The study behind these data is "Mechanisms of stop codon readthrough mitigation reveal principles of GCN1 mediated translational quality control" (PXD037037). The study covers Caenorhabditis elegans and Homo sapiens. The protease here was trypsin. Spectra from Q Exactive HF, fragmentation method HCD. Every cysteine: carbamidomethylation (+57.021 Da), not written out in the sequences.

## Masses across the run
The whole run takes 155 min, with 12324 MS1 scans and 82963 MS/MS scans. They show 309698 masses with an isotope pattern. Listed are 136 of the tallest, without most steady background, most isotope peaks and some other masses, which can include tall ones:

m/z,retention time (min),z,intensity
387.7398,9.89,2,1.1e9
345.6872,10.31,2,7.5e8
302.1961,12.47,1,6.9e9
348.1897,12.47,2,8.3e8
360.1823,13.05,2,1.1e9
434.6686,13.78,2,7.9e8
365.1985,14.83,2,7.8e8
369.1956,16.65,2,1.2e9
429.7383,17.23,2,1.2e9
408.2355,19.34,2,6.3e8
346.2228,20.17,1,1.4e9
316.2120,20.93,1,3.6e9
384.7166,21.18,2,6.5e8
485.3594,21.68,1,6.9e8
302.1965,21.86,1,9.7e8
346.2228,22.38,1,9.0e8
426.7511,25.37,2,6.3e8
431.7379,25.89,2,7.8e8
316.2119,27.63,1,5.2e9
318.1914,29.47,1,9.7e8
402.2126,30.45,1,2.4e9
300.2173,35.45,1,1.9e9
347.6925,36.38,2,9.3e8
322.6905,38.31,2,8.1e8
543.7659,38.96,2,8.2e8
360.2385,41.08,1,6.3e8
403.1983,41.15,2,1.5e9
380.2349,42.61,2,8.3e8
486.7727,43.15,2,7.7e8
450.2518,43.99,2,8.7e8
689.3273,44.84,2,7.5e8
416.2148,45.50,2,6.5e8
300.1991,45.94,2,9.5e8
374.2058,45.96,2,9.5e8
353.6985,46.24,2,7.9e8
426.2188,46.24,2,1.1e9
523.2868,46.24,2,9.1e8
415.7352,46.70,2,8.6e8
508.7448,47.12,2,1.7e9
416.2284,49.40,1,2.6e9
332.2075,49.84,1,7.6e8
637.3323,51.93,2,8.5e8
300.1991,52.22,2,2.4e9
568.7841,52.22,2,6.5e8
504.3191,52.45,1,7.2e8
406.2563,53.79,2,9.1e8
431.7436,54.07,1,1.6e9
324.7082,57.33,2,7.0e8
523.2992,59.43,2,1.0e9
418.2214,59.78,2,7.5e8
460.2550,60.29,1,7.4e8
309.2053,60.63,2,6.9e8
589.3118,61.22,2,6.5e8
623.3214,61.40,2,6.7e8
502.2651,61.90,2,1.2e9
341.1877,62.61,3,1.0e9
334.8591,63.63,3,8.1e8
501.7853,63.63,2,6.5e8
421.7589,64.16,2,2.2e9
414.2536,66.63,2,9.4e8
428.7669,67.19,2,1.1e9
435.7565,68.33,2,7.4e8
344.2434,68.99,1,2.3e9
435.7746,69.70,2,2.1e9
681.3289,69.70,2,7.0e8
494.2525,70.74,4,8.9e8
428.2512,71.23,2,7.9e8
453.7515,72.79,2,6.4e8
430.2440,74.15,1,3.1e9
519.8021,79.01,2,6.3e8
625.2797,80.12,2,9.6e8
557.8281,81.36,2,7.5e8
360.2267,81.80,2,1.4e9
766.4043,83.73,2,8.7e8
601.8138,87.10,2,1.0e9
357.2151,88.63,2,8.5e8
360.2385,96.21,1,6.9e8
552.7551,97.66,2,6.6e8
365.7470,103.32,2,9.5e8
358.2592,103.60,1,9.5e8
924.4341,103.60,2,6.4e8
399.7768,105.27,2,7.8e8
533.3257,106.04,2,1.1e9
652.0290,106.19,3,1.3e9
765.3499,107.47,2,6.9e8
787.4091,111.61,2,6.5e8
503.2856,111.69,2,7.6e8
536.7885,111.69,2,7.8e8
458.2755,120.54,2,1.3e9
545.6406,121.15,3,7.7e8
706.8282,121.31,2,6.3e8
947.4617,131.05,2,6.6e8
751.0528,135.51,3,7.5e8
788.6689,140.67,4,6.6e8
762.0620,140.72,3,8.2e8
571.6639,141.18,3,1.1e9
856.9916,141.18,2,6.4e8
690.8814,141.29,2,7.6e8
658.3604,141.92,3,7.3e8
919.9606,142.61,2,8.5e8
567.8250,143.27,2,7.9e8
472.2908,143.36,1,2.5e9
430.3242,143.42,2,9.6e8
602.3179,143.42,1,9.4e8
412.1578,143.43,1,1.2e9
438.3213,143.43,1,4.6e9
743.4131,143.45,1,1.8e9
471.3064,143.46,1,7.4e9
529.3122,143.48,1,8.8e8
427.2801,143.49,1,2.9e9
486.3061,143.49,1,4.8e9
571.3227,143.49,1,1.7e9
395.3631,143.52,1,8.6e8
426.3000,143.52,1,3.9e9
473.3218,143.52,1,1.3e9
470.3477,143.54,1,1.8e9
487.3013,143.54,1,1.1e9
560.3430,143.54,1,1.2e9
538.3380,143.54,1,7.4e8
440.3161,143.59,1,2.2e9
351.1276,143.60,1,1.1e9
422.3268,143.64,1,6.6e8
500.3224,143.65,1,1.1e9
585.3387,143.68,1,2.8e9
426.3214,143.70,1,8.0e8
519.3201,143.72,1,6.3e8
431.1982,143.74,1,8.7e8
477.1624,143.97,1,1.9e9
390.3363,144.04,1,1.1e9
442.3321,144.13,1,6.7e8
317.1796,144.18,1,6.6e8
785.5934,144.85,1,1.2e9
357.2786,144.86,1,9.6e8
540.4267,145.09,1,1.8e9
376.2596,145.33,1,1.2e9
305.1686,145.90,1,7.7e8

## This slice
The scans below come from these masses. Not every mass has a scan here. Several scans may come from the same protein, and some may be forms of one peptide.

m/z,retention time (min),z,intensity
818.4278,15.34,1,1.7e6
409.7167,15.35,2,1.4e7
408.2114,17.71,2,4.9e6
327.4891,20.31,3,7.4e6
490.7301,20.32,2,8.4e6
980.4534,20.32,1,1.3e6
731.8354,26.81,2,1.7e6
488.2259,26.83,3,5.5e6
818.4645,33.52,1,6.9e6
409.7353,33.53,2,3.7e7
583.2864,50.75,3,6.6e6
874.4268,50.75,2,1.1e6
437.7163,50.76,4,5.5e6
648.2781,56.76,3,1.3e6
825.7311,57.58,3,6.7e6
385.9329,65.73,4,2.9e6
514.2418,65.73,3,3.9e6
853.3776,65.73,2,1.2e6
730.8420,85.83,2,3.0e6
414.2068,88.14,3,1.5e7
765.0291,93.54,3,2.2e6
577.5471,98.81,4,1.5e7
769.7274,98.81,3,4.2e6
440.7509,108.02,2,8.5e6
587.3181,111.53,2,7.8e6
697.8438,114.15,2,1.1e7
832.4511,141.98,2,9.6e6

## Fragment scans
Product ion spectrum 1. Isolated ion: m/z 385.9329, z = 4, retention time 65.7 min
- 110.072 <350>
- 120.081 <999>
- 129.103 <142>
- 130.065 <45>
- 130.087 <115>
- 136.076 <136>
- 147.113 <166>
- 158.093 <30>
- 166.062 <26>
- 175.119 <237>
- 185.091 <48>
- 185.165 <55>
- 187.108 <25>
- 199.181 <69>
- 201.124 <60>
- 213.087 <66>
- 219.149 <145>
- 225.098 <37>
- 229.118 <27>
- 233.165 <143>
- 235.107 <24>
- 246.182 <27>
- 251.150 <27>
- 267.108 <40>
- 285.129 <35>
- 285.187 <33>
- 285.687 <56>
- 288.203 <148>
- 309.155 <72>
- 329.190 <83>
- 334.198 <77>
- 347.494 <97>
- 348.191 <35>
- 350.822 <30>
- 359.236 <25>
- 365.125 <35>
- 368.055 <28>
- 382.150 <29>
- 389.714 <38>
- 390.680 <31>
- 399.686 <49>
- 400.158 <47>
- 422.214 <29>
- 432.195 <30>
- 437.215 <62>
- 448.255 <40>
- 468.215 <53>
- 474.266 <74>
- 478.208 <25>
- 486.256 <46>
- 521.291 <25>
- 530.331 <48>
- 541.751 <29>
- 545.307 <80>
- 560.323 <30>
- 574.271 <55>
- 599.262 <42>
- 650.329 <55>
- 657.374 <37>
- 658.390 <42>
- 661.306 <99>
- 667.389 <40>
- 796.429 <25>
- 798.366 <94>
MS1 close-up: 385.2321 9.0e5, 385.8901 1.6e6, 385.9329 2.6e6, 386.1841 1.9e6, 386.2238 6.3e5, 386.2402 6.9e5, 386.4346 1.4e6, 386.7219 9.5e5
Candidate: VFPDFHHSHFDR (99%)
Peak labels: y1 = 175.119, y3 = 437.215, y4 = 574.271, y5 = 661.306, y6 = 798.366, y6^2+ = 399.686, y7^2+ = 468.215, y8^2+ = 541.751, y9^2+ = 599.262, y10^3+ = 432.195, y1-17 = 158.093, y6-18^2+ = 390.680, a2 = 219.149, PD-28 internal = 185.091, PD internal = 213.087, HS internal = 225.098, imm. H = 110.072, imm. F = 120.081

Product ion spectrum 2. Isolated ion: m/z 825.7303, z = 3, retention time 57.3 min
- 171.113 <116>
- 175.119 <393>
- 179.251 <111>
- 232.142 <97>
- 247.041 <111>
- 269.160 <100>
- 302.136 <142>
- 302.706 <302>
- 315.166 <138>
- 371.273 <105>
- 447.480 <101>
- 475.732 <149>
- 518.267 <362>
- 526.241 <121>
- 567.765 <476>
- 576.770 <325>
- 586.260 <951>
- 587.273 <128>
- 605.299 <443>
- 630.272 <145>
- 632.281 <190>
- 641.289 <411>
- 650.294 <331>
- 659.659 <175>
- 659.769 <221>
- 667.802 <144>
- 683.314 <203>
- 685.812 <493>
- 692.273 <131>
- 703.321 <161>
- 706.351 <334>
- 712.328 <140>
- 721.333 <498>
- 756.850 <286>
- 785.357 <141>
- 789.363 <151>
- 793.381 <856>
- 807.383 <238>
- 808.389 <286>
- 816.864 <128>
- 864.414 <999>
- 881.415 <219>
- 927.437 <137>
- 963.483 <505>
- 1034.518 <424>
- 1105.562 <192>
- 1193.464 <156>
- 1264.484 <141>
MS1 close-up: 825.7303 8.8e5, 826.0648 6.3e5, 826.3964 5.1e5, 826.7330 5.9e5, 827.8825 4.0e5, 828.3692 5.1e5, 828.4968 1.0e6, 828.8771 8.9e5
Candidate: RAENDPPTSTTEAAAVASTSGTQGR (99%)
Peak labels: y1 = 175.119, y2 = 232.142, y5 = 518.267, y6 = 605.299, y7 = 706.351, y8 = 793.381, y9 = 864.414, y10 = 963.483, y11 = 1034.518, y12 = 1105.562, b5 = 586.260, b6 = 683.314, b8 = 881.415, b12^2+ = 650.294, b13^2+ = 685.812, b14^2+ = 721.333, b15^2+ = 756.850, y17-17^2+ = 789.363, b10-18^2+ = 526.241, b11-18^2+ = 576.770, b12-18^2+ = 641.289, b14-18^2+ = 712.328, b19-17^2+ = 927.437, AV internal = 171.113, TEA internal = 302.136

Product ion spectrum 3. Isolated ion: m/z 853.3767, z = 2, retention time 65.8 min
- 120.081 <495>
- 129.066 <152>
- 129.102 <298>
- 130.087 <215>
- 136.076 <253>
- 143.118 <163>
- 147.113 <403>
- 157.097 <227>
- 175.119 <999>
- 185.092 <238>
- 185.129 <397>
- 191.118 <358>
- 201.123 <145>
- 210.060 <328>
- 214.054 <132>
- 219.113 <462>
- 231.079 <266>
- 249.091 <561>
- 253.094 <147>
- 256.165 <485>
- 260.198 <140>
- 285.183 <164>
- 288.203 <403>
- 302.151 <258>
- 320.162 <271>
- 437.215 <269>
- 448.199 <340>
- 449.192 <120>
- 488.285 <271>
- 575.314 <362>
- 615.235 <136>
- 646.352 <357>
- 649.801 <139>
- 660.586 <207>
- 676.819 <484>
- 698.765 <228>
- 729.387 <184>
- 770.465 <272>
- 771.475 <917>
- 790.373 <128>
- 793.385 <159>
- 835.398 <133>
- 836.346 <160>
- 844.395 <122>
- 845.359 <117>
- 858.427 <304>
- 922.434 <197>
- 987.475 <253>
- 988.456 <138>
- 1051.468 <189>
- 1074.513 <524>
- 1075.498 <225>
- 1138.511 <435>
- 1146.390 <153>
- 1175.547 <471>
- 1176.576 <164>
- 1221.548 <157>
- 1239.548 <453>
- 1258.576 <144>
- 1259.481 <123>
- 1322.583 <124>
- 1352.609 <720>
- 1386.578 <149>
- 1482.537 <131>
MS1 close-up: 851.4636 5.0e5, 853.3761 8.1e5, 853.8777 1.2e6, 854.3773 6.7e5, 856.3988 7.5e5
Candidate: FATM(ox)TSEEM(ox)ASAEIR (99%)
Peak labels: y1 = 175.119, y2 = 288.203, y4 = 488.285, y5 = 575.314, y6 = 646.352, y7 = 793.385, y8 = 922.434, y9 = 1051.468, y10 = 1138.511, y11 = 1239.548, y12 = 1386.578, b2 = 219.113, b3 = 320.162, y7-64 = 729.387, y8-64 = 858.427, y9-64 = 987.475, y10-64 = 1074.513, y11-64 = 1175.547, y11-18 = 1221.548, y12-64 = 1322.583, b3-18 = 302.151, b4-18 = 449.192, a2 = 191.118, imm. F = 120.081

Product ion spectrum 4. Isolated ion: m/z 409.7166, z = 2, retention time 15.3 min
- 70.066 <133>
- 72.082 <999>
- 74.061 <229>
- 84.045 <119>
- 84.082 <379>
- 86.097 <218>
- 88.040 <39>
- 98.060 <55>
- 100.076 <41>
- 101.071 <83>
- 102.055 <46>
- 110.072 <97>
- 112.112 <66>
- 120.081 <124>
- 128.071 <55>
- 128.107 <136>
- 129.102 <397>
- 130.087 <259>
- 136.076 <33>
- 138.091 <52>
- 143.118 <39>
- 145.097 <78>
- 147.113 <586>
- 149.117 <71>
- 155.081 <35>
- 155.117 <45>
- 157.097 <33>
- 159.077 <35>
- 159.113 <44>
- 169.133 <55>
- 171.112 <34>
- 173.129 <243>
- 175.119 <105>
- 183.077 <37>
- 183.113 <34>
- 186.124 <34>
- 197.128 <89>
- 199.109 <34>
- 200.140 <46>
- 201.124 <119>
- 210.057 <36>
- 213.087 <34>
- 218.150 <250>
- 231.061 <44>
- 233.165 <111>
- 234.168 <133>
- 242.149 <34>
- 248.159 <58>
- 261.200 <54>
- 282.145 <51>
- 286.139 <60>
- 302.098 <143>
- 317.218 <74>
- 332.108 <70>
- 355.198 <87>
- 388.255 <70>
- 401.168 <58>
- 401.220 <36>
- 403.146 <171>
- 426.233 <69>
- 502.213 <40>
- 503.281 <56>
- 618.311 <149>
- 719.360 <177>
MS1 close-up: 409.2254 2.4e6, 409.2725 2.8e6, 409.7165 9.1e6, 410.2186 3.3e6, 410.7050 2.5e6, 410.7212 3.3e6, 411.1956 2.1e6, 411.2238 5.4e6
Candidate: VTDDAVAK (99%)
Peak labels: y1 = 147.113, y2 = 218.150, y3 = 317.218, y4 = 388.255, y5 = 503.281, y6 = 618.311, y7 = 719.360, b2 = 201.124, b5 = 502.213, y1-18 = 129.102, y1-17 = 130.087, y2-18 = 200.140, b2-18 = 183.113, a2 = 173.129, AV-28 internal = 143.118, AV internal = 171.112, DD internal = 231.061, AVA internal = 242.149, DAV internal = 286.139, DDA internal = 302.098, TDD internal = 332.108, DDAV internal = 401.168, TDDA internal = 403.146, imm. V = 72.082, imm. T = 74.061, imm. K-17 = 84.082, imm. D = 88.040

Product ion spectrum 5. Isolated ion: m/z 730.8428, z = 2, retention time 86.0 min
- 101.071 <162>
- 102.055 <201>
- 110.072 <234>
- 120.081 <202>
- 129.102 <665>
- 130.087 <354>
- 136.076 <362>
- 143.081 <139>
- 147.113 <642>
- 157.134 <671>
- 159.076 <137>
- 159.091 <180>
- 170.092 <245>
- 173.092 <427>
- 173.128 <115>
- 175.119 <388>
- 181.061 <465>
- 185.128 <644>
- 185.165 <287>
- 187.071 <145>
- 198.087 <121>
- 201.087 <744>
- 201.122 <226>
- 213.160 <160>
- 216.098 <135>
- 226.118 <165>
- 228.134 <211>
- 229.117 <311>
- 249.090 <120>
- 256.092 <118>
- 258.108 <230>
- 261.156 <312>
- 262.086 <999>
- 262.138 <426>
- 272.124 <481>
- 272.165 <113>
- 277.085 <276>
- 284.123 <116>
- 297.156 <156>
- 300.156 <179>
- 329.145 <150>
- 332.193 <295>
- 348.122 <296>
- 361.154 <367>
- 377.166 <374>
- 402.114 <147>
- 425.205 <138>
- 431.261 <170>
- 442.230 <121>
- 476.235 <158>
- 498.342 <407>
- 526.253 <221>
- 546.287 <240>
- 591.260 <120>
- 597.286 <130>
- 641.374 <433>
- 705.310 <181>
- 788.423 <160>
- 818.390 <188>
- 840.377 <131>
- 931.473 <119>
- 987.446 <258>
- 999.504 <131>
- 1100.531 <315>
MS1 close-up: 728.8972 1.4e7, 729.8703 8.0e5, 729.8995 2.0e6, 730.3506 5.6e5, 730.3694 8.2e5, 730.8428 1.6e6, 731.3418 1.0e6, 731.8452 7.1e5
Candidate: NM(ox)VLFDQATYDK (99%)
Peak labels: y1 = 147.113, y2 = 262.138, y3 = 425.205, y4 = 526.253, y5 = 597.286, y7 = 840.377, y8 = 987.446, y9 = 1100.531, b2 = 262.086, b3 = 361.154, y1-18 = 129.102, y1-17 = 130.087, b2-64 = 198.087, b3-64 = 297.156, imm. Q = 101.071, imm. F = 120.081, imm. Y = 136.076

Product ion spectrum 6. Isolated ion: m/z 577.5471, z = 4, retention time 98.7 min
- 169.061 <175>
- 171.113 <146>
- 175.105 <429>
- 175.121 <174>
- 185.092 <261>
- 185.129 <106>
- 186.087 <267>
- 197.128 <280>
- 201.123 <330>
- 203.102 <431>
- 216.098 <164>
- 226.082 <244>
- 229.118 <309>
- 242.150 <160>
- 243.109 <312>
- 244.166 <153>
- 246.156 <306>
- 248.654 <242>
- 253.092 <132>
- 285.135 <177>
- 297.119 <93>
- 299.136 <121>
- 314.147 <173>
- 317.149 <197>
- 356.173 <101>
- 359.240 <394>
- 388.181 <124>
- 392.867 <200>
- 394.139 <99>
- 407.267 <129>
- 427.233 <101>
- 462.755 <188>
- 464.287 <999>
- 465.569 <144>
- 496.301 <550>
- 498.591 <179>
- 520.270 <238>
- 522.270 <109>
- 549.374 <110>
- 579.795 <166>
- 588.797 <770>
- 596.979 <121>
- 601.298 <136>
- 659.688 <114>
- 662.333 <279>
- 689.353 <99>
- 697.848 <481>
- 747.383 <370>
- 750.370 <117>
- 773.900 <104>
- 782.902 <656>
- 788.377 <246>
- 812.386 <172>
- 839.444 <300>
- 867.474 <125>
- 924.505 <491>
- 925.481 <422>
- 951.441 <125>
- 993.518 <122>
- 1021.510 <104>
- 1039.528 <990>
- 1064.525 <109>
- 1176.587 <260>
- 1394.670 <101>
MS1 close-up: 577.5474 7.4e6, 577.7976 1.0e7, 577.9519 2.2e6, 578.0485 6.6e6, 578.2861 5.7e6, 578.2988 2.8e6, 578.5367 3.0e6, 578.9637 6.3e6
Candidate: TTNANQLAVAFHN(deam)GGSNIHIAR (99%)
Peak labels: y1 = 175.121, y2 = 246.156, y3 = 359.240, y4 = 496.301, y4^2+ = 248.654, y8 = 867.474, y9 = 924.505, y9^2+ = 462.755, y10 = 1039.528, y10^2+ = 520.270, y11 = 1176.587, y11^2+ = 588.797, y11^3+ = 392.867, y12^2+ = 662.333, y13^2+ = 697.848, y13^3+ = 465.569, y14^2+ = 747.383, y14^3+ = 498.591, y15^2+ = 782.902, y15^3+ = 522.270, y16^2+ = 839.444, b2 = 203.102, b3 = 317.149, b4 = 388.181, y10-18 = 1021.510, y11-18^2+ = 579.795, y15-18^2+ = 773.900, b2-18 = 185.092, b3-18 = 299.136, a2 = 175.105, AV internal = 171.113, LA internal = 185.129, NA internal = 186.087, TN internal = 216.098, QL internal = 242.150, NQ internal = 243.109, HN(deam) internal = 253.092, FH internal = 285.135, ANQ internal = 314.147, AFH internal = 356.173, ANQL internal = 427.233

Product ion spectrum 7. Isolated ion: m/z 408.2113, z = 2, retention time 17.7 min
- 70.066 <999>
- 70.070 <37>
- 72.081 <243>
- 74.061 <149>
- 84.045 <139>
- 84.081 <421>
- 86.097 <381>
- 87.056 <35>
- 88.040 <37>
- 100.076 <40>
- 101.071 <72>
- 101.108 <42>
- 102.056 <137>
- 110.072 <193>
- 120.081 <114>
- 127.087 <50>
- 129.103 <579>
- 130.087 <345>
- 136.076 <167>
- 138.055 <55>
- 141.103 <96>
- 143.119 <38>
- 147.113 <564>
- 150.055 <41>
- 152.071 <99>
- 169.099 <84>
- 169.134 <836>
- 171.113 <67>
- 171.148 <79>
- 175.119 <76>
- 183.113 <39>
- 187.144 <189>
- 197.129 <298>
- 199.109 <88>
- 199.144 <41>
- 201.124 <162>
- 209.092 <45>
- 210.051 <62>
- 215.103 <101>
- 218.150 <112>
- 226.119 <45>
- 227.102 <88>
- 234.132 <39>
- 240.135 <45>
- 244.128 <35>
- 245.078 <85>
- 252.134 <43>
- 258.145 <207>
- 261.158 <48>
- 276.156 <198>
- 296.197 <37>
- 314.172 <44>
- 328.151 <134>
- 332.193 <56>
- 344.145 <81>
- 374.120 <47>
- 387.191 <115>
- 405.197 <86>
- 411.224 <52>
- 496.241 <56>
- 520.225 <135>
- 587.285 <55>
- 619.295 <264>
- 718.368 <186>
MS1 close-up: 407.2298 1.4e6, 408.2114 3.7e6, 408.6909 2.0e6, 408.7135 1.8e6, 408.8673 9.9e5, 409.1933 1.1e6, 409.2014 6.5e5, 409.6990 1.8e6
Candidate: PVVDEEK (99%)
Peak labels: y1 = 147.113, y2 = 276.156, y3 = 405.197, y4 = 520.225, y5 = 619.295, y6 = 718.368, b2 = 197.129, b3 = 296.197, b4 = 411.224, y1-18 = 129.103, y1-17 = 130.087, y2-18 = 258.145, y3-18 = 387.191, a2 = 169.134, VV-28 internal = 171.148, VV internal = 199.144, VD internal = 215.103, DE internal = 245.078, VVD internal = 314.172, VDE internal = 344.145, DEE internal = 374.120, imm. P = 70.066, imm. V = 72.081, imm. E-18 = 84.045, imm. K-17 = 84.081, imm. D = 88.040, imm. K = 101.108, imm. E = 102.056

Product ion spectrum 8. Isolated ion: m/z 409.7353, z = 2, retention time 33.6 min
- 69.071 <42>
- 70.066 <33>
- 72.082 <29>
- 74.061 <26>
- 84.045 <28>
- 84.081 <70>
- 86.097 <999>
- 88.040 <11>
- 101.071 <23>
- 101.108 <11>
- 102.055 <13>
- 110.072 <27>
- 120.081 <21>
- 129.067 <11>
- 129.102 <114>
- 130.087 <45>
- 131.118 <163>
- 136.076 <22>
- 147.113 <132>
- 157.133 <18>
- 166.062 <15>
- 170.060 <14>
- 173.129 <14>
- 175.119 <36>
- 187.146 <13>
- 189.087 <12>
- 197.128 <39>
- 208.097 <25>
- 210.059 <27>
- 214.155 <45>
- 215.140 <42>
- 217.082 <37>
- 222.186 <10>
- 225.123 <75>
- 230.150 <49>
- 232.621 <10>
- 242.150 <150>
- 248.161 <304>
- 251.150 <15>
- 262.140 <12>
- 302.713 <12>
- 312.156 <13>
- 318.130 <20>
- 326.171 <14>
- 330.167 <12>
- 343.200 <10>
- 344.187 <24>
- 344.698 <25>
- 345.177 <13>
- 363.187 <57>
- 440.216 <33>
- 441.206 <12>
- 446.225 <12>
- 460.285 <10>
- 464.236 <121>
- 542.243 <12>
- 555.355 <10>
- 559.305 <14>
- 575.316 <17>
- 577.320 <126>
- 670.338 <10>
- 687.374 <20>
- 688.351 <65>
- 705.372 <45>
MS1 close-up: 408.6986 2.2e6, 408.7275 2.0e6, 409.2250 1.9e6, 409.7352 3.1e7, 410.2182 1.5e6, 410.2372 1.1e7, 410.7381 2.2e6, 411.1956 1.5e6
Candidate: IQITDTK (98%)
Peak labels: y1 = 147.113, y2 = 248.161, y3 = 363.187, y4 = 464.236, y4^2+ = 232.621, y5 = 577.320, y6 = 705.372, b2 = 242.150, y1-18 = 129.102, y1-17 = 130.087, y2-18 = 230.150, y3-18 = 345.177, y4-18 = 446.225, y5-18 = 559.305, y6-18 = 687.374, y6-17 = 688.351, y6-18^2+ = 344.187, b2-17 = 225.123, a2 = 214.155, IT-28 internal = 187.146, TD-28 internal = 189.087, IT-18 internal = 197.128, IT internal = 215.140, TD internal = 217.082, ITD-18 internal = 312.156, TDT internal = 318.130, ITD internal = 330.167, QIT internal = 343.200, imm. T = 74.061, imm. Q-17 = 84.045, imm. K-17 = 84.081, imm. L/I = 86.097, imm. D = 88.040, imm. Q = 101.071, imm. K = 101.108

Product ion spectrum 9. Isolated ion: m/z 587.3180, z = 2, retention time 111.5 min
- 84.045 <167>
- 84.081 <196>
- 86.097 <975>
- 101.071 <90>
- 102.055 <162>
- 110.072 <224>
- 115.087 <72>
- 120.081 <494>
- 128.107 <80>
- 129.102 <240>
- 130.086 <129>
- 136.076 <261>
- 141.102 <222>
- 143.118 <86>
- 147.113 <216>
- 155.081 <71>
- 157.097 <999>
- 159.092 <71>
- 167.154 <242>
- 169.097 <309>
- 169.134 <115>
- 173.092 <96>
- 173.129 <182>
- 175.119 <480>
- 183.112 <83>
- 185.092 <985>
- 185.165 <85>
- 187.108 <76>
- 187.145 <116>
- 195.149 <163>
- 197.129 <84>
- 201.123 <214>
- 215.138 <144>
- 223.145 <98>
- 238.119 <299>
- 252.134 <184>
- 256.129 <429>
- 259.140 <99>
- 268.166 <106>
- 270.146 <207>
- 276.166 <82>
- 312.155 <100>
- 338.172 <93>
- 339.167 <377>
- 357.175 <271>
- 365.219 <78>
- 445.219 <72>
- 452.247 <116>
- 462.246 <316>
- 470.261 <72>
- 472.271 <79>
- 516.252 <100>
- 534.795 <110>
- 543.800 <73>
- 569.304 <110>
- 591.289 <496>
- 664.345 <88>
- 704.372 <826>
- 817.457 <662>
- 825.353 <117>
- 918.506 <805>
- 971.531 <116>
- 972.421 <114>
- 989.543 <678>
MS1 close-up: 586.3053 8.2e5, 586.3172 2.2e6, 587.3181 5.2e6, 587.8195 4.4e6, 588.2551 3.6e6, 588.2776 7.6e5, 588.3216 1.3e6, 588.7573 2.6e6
Candidate: SPATLIEWTR (99%)
Peak labels: y1 = 175.119, y2 = 276.166, y3 = 462.246, y4 = 591.289, y5 = 704.372, y6 = 817.457, y7 = 918.506, y8 = 989.543, y9^2+ = 543.800, b2 = 185.092, b3 = 256.129, b4 = 357.175, b5 = 470.261, y2-17 = 259.140, y3-17 = 445.219, y8-18 = 971.531, y9-18^2+ = 534.795, b3-18 = 238.119, b4-18 = 339.167, b5-18 = 452.247, a2 = 157.097, PA-28 internal = 141.102, AT-18 internal = 155.081, PA internal = 169.097, AT internal = 173.092, TL-28 internal = 187.145, TL-18 internal = 197.129, TL internal = 215.138, PAT-18 internal = 252.134, PAT internal = 270.146, imm. E-18 = 84.045, imm. L/I = 86.097, imm. E = 102.055, imm. W = 159.092

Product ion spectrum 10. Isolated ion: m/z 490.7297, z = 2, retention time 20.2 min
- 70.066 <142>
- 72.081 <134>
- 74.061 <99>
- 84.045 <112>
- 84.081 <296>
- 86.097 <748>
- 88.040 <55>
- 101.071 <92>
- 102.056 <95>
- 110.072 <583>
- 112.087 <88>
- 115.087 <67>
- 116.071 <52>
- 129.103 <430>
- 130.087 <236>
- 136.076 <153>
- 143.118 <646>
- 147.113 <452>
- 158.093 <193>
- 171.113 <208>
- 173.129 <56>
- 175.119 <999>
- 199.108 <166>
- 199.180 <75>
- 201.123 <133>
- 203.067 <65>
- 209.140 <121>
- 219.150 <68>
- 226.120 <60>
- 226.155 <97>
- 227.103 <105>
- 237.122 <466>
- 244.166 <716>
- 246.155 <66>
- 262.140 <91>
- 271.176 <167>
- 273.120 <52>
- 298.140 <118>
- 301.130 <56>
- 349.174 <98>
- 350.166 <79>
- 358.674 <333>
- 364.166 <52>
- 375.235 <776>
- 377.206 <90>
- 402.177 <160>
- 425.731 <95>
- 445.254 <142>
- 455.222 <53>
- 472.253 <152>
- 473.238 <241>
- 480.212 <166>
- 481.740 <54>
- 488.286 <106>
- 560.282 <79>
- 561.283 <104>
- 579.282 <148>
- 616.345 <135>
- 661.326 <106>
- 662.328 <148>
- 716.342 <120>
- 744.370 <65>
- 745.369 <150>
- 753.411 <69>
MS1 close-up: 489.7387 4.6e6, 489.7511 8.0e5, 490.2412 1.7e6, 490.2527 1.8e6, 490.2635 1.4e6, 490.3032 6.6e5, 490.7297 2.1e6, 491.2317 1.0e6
Candidate: TYHVMSDK (99%)
Peak labels: y1 = 147.113, y2 = 262.140, y3 = 349.174, y4 = 480.212, y5 = 579.282, y6 = 716.342, y6^2+ = 358.674, b3 = 402.177, y1-18 = 129.103, y1-17 = 130.087, a1 = 74.061, a2 = 237.122, imm. V = 72.081, imm. K-17 = 84.081, imm. D = 88.040, imm. H = 110.072, imm. Y = 136.076

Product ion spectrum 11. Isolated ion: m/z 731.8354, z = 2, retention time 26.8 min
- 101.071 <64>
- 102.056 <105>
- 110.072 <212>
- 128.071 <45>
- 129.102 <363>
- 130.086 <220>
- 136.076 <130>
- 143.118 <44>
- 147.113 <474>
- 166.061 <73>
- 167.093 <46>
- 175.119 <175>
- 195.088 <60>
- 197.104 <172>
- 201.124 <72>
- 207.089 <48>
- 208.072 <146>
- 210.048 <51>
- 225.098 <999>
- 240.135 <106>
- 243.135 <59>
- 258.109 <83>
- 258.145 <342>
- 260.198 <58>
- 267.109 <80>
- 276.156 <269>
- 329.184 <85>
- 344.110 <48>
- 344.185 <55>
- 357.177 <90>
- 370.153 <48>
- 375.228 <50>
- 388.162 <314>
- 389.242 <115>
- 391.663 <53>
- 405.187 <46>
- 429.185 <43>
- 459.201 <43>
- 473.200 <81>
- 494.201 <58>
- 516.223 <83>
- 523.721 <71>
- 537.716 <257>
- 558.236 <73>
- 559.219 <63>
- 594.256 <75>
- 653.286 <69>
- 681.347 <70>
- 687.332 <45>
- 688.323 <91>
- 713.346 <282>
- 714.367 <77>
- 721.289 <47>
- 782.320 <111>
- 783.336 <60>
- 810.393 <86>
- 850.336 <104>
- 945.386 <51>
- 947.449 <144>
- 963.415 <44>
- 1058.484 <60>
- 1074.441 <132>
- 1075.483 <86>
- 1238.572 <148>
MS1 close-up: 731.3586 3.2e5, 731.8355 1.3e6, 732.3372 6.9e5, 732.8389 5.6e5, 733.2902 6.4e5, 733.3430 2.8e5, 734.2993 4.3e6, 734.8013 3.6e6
Candidate: SHYQHEYELEK (99%)
Peak labels: y1 = 147.113, y2 = 276.156, y3 = 389.242, y5 = 681.347, y6 = 810.393, y7 = 947.449, y9 = 1238.572, y10^2+ = 688.323, b2 = 225.098, b3 = 388.162, b4 = 516.223, b5 = 653.286, b6 = 782.320, b6^2+ = 391.663, b7 = 945.386, b7^2+ = 473.200, b8 = 1074.441, b8^2+ = 537.716, b9^2+ = 594.256, y1-18 = 129.102, y1-17 = 130.086, y2-18 = 258.145, y8-17 = 1058.484, b2-18 = 207.089, b3-18 = 370.153, a2 = 197.104, EL internal = 243.135, HE internal = 267.109, YQHE internal = 558.236, HEYE internal = 559.219, imm. Q = 101.071, imm. E = 102.056, imm. H = 110.072, imm. Y = 136.076

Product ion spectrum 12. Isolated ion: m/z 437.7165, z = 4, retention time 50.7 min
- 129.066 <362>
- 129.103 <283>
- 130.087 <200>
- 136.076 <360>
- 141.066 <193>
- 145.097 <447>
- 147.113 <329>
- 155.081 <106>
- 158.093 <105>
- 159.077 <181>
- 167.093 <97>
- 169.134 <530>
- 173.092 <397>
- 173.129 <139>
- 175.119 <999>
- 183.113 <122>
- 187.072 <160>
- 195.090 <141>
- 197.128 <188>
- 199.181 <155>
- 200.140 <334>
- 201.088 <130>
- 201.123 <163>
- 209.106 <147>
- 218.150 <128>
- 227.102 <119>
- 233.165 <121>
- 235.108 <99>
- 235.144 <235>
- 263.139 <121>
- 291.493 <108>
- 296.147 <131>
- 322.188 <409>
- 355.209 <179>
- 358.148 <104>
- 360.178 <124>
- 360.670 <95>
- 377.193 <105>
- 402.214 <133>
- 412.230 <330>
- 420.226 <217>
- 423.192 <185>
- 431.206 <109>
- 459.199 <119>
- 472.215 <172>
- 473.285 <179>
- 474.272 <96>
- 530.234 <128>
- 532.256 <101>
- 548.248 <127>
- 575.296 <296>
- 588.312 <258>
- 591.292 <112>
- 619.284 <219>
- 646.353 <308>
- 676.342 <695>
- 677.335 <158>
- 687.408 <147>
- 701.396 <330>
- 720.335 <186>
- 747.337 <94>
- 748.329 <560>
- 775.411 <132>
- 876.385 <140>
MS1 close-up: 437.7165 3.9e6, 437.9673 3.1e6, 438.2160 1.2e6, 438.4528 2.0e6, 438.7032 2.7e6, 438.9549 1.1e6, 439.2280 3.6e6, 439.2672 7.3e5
Candidate: GAAERDFEPVTYGHAK (99%)
Peak labels: y1 = 147.113, y2 = 218.150, y3 = 355.209, y4 = 412.230, y5 = 575.296, y6 = 676.342, y7 = 775.411, y8^3+ = 291.493, b2 = 129.066, b7 = 747.337, b8 = 876.385, y1-18 = 129.103, y1-17 = 130.087, y2-18 = 200.140, y2-17 = 201.123, YGH internal = 358.148, TYGH internal = 459.199, AERD internal = 472.215, ERDF internal = 548.248, imm. Y = 136.076

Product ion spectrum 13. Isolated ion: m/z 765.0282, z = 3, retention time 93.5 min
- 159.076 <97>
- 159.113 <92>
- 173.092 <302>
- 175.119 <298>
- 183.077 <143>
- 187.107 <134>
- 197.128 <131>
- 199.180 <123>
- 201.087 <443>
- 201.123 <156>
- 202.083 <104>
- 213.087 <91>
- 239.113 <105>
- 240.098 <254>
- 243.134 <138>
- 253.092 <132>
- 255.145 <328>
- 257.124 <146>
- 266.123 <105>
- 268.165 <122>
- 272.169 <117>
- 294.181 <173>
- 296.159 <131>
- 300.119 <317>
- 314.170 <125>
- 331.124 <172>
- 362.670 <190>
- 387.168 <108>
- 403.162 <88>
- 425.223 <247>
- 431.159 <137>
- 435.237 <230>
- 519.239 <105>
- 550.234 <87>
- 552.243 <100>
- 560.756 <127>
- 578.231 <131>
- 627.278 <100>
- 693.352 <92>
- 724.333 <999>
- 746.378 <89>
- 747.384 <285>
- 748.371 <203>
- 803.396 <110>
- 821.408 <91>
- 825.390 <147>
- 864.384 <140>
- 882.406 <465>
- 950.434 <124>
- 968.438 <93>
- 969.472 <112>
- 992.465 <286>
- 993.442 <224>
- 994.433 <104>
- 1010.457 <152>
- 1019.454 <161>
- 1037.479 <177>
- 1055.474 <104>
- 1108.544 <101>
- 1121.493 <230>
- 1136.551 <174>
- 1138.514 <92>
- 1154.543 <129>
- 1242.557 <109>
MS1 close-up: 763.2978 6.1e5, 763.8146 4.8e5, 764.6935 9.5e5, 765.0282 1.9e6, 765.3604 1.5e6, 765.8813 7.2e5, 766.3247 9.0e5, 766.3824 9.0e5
Candidate: EAILEHQM(ox)SVQQGTPSDMFK as its M+1 isotope (99%)
Peak labels: y2 = 294.181, y3 = 425.223, y5 = 627.278, y6 = 724.333, y6^2+ = 362.670, y7 = 825.390, y8 = 882.406, y9 = 1010.457, y10 = 1138.514, b2 = 201.087, b3 = 314.170, b6 = 693.352, b7 = 821.408, b8 = 968.438, b9 = 1055.474, b10 = 1154.543, y8-18 = 864.384, y9-18 = 992.465, y9-17 = 993.442, y10-17 = 1121.493, y10-18^2+ = 560.756, b2-18 = 183.077, b3-18 = 296.159, b7-18 = 803.396, b8-18 = 950.434, b9-18 = 1037.479, b9-18^2+ = 519.239, b10-18 = 1136.551, a2 = 173.092, GT internal = 159.076, SV-28 internal = 159.113, SV internal = 187.107, LE internal = 243.134, QQ internal = 257.124, HQ internal = 266.123, PSD internal = 300.119, PSDM internal = 431.159, PSDMF internal = 578.231

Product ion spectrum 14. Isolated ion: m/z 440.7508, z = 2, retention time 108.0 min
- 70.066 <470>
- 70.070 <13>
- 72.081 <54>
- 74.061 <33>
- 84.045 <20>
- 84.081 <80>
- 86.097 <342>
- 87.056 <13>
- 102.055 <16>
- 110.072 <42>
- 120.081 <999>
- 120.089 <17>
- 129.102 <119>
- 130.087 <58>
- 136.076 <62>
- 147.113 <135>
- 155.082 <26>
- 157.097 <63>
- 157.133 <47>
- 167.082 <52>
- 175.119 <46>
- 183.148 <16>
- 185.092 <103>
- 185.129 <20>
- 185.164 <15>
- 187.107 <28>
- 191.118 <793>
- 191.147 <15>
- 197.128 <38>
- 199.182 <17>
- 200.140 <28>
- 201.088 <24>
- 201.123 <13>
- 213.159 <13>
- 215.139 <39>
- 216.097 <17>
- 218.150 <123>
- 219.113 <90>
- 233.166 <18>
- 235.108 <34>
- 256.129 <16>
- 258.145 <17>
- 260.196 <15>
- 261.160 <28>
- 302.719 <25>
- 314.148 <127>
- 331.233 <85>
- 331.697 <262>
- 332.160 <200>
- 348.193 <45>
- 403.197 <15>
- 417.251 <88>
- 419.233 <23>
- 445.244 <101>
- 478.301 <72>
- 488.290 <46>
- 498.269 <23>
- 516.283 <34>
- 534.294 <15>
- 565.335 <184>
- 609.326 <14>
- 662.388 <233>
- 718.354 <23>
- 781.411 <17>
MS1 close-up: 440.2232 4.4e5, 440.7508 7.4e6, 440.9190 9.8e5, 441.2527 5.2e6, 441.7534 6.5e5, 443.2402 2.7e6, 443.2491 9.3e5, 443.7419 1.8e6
Candidate: AFPSFLAK (99%)
Peak labels: y1 = 147.113, y2 = 218.150, y3 = 331.233, y4 = 478.301, y5 = 565.335, y6 = 662.388, y6^2+ = 331.697, b2 = 219.113, b4 = 403.197, y1-18 = 129.102, y1-17 = 130.087, y2-18 = 200.140, y2-17 = 201.123, a2 = 191.118, PS-28 internal = 157.097, LA-28 internal = 157.133, PS-18 internal = 167.082, PS internal = 185.092, LA internal = 185.129, FL-28 internal = 233.166, SF internal = 235.108, FL internal = 261.160, FPS-18 internal = 314.148, FPS internal = 332.160, SFL internal = 348.193, PSFL internal = 445.244, PSFLA internal = 516.283, imm. P = 70.066, imm. K-17 = 84.081, imm. L/I = 86.097, imm. F = 120.081

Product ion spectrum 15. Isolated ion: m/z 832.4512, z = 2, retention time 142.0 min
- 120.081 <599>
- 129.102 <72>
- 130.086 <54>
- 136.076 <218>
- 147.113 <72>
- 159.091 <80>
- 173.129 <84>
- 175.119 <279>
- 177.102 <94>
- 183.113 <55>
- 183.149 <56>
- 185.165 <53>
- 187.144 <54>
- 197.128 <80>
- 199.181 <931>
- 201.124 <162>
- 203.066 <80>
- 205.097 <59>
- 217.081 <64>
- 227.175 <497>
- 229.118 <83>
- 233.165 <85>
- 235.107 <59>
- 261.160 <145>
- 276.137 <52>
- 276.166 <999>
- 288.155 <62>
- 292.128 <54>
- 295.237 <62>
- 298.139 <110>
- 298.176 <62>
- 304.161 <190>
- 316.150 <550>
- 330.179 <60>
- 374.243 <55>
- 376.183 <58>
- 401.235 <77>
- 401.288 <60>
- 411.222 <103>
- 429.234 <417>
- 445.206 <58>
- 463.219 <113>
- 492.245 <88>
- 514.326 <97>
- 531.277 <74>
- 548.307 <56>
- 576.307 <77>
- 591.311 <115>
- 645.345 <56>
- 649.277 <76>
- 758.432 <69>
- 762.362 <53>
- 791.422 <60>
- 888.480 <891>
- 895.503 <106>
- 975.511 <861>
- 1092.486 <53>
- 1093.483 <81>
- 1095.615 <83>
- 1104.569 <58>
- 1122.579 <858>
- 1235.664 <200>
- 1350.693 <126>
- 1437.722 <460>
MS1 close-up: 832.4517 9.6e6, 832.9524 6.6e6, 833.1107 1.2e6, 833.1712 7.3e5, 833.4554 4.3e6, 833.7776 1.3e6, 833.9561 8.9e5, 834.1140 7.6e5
Candidate: LISDLFSPSIVTDTR (99%)
Peak labels: y1 = 175.119, y2 = 276.166, y4 = 492.245, y5 = 591.311, y7 = 791.422, y8 = 888.480, y9 = 975.511, y10 = 1122.579, y11 = 1235.664, y12 = 1350.693, y13 = 1437.722, b2 = 227.175, b4 = 429.234, y10-18 = 1104.569, b4-18 = 411.222, a2 = 199.181, IS-28 internal = 173.129, IS-18 internal = 183.113, IS internal = 201.124, SD internal = 203.066, TD internal = 217.081, DL internal = 229.118, LF-28 internal = 233.165, FS internal = 235.107, LF internal = 261.160, ISD-18 internal = 298.139, PSI internal = 298.176, ISD internal = 316.150, SDLF internal = 463.219, imm. F = 120.081

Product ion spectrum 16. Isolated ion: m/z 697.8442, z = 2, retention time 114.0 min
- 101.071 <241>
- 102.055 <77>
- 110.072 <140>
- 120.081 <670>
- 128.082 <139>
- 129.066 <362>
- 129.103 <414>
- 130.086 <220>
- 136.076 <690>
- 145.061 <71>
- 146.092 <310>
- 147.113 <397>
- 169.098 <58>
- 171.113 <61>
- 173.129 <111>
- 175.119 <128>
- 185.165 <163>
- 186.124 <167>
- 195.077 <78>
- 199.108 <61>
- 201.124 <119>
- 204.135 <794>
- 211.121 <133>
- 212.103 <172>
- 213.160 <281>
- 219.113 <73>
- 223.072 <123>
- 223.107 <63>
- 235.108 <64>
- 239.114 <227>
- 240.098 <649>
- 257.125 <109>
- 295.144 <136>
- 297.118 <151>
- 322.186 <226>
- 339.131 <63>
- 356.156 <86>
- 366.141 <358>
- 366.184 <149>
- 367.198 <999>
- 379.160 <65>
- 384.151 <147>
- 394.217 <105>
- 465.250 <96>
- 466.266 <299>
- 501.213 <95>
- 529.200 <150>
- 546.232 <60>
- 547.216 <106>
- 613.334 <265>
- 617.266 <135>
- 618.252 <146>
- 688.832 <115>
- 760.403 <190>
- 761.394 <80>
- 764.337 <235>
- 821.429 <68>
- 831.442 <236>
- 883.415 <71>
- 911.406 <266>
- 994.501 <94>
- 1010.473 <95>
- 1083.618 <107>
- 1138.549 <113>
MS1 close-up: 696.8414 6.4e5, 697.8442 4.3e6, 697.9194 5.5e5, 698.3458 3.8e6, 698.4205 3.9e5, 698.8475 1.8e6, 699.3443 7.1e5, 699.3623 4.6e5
Candidate: QQGSYAFFVYGK (99%)
Peak labels: y1 = 147.113, y2 = 204.135, y3 = 367.198, y4 = 466.266, y5 = 613.334, y6 = 760.403, y7 = 831.442, y8 = 994.501, y10 = 1138.549, b2 = 257.125, y1-18 = 129.103, y1-17 = 130.086, y2-18 = 186.124, b2-18 = 239.114, b2-17 = 240.098, b3-17 = 297.118, b4-17 = 384.151, b5-18 = 546.232, b5-17 = 547.216, b6-18 = 617.266, b6-17 = 618.252, b7-18 = 764.337, b8-18 = 911.406, b9-18 = 1010.473, a1 = 101.071, prec-18^2+ = 688.832, GS internal = 145.061, AF internal = 219.113, YA internal = 235.108, FF internal = 295.144, AFF internal = 366.184, GSYA internal = 379.160, AFFV internal = 465.250, imm. F = 120.081, imm. Y = 136.076

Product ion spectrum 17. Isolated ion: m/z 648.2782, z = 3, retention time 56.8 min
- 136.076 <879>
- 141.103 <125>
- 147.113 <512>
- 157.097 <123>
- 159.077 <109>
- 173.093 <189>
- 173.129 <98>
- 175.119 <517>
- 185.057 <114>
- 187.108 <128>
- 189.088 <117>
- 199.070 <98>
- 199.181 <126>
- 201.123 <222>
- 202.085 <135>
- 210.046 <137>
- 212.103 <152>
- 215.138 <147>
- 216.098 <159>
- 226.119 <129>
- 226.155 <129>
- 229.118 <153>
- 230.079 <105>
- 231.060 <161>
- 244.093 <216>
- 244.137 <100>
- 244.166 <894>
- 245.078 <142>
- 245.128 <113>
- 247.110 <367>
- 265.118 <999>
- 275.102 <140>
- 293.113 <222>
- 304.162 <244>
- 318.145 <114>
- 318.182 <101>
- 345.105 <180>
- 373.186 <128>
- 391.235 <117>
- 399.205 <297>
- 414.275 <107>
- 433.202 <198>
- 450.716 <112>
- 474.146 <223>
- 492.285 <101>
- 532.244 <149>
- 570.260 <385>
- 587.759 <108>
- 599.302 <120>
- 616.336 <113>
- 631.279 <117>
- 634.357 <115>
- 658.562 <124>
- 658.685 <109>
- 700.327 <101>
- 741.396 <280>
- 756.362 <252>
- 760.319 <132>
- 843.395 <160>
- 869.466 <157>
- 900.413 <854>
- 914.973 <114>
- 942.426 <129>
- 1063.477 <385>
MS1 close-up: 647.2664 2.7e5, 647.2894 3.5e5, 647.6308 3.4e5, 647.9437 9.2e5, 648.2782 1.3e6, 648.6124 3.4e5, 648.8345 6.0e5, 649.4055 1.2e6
Candidate: EYIDDNEYGSSVHEER as its M+1 isotope (99%)
Peak labels: y1 = 175.119, y2 = 304.162, y3 = 433.202, y4 = 570.260, y6 = 756.362, y7 = 843.395, y8 = 900.413, y8^2+ = 450.716, y9 = 1063.477, y9^2+ = 532.244, b2 = 293.113, y10-18^2+ = 587.759, b2-18 = 275.102, a2 = 265.118, SV internal = 187.108, ID-28 internal = 201.123, NE-28 internal = 216.098, ID internal = 229.118, DN internal = 230.079, DD internal = 231.060, NE internal = 244.093, DDN internal = 345.105, DDNE internal = 474.146, imm. Y = 136.076

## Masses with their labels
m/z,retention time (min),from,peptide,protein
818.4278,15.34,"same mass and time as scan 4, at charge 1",VTDDAVAK,T24H10.1
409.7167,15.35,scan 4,VTDDAVAK,T24H10.1
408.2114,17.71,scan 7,PVVDEEK,swsn-3
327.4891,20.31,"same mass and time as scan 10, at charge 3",TYHVMSDK,C12D12.1
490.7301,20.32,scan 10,TYHVMSDK,C12D12.1
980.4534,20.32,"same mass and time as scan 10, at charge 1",TYHVMSDK,C12D12.1
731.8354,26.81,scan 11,SHYQHEYELEK,swsn-3
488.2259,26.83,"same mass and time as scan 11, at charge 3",SHYQHEYELEK,swsn-3
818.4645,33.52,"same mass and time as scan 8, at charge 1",IQITDTK,C12D12.1
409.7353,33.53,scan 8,IQITDTK,C12D12.1
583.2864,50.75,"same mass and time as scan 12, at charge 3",GAAERDFEPVTYGHAK,pezo-1
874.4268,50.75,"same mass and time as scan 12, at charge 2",GAAERDFEPVTYGHAK,pezo-1
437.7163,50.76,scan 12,GAAERDFEPVTYGHAK,pezo-1
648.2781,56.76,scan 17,EYIDDNEYGSSVHEER as its M+1 isotope,pezo-1
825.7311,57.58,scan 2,RAENDPPTSTTEAAAVASTSGTQGR,pezo-1
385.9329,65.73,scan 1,VFPDFHHSHFDR,pezo-1
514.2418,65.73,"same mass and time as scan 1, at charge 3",VFPDFHHSHFDR,pezo-1
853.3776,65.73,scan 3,FATM(ox)TSEEM(ox)ASAEIR,T24H10.1
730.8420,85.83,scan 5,NM(ox)VLFDQATYDK,rps-25
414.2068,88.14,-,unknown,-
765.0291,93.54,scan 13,EAILEHQM(ox)SVQQGTPSDMFK as its M+1 isotope,T24H10.1
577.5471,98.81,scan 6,TTNANQLAVAFHN(deam)GGSNIHIAR,C12D12.1
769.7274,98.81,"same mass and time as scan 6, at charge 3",TTNANQLAVAFHN(deam)GGSNIHIAR,C12D12.1
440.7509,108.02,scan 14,AFPSFLAK,pezo-1
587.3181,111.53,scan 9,SPATLIEWTR,pezo-1
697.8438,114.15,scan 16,QQGSYAFFVYGK,C12D12.1
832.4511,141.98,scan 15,LISDLFSPSIVTDTR,swsn-3

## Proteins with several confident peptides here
- Scans 1, 2, 9, 12, 14 and 17: 6 peptides of Piezo-type mechanosensitive ion channel component 1 (pezo-1, A0A061ACU2). These scans cover residues 336-351, 775-799, 972-983, 1383-1398, 2343-2350 and 2426-2435 of its 2442 residues.
- Scans 3, 4 and 13: 3 peptides of Putative transcription elongation factor S-II (T24H10.1, P52652). These scans cover residues 61-68, 227-241 and 250-269 of its 308 residues.
- Scans 6, 8, 10 and 16: 4 peptides of IgGFc_binding domain-containing protein (C12D12.1, H2KYQ3). These scans cover residues 214-221, 315-336, 394-400 and 429-440 of its 825 residues.
- Scans 7, 11 and 15: 3 peptides of HMG box domain-containing protein (swsn-3, Q9BL39). These scans cover residues 73-83, 154-168 and 230-236 of its 338 residues.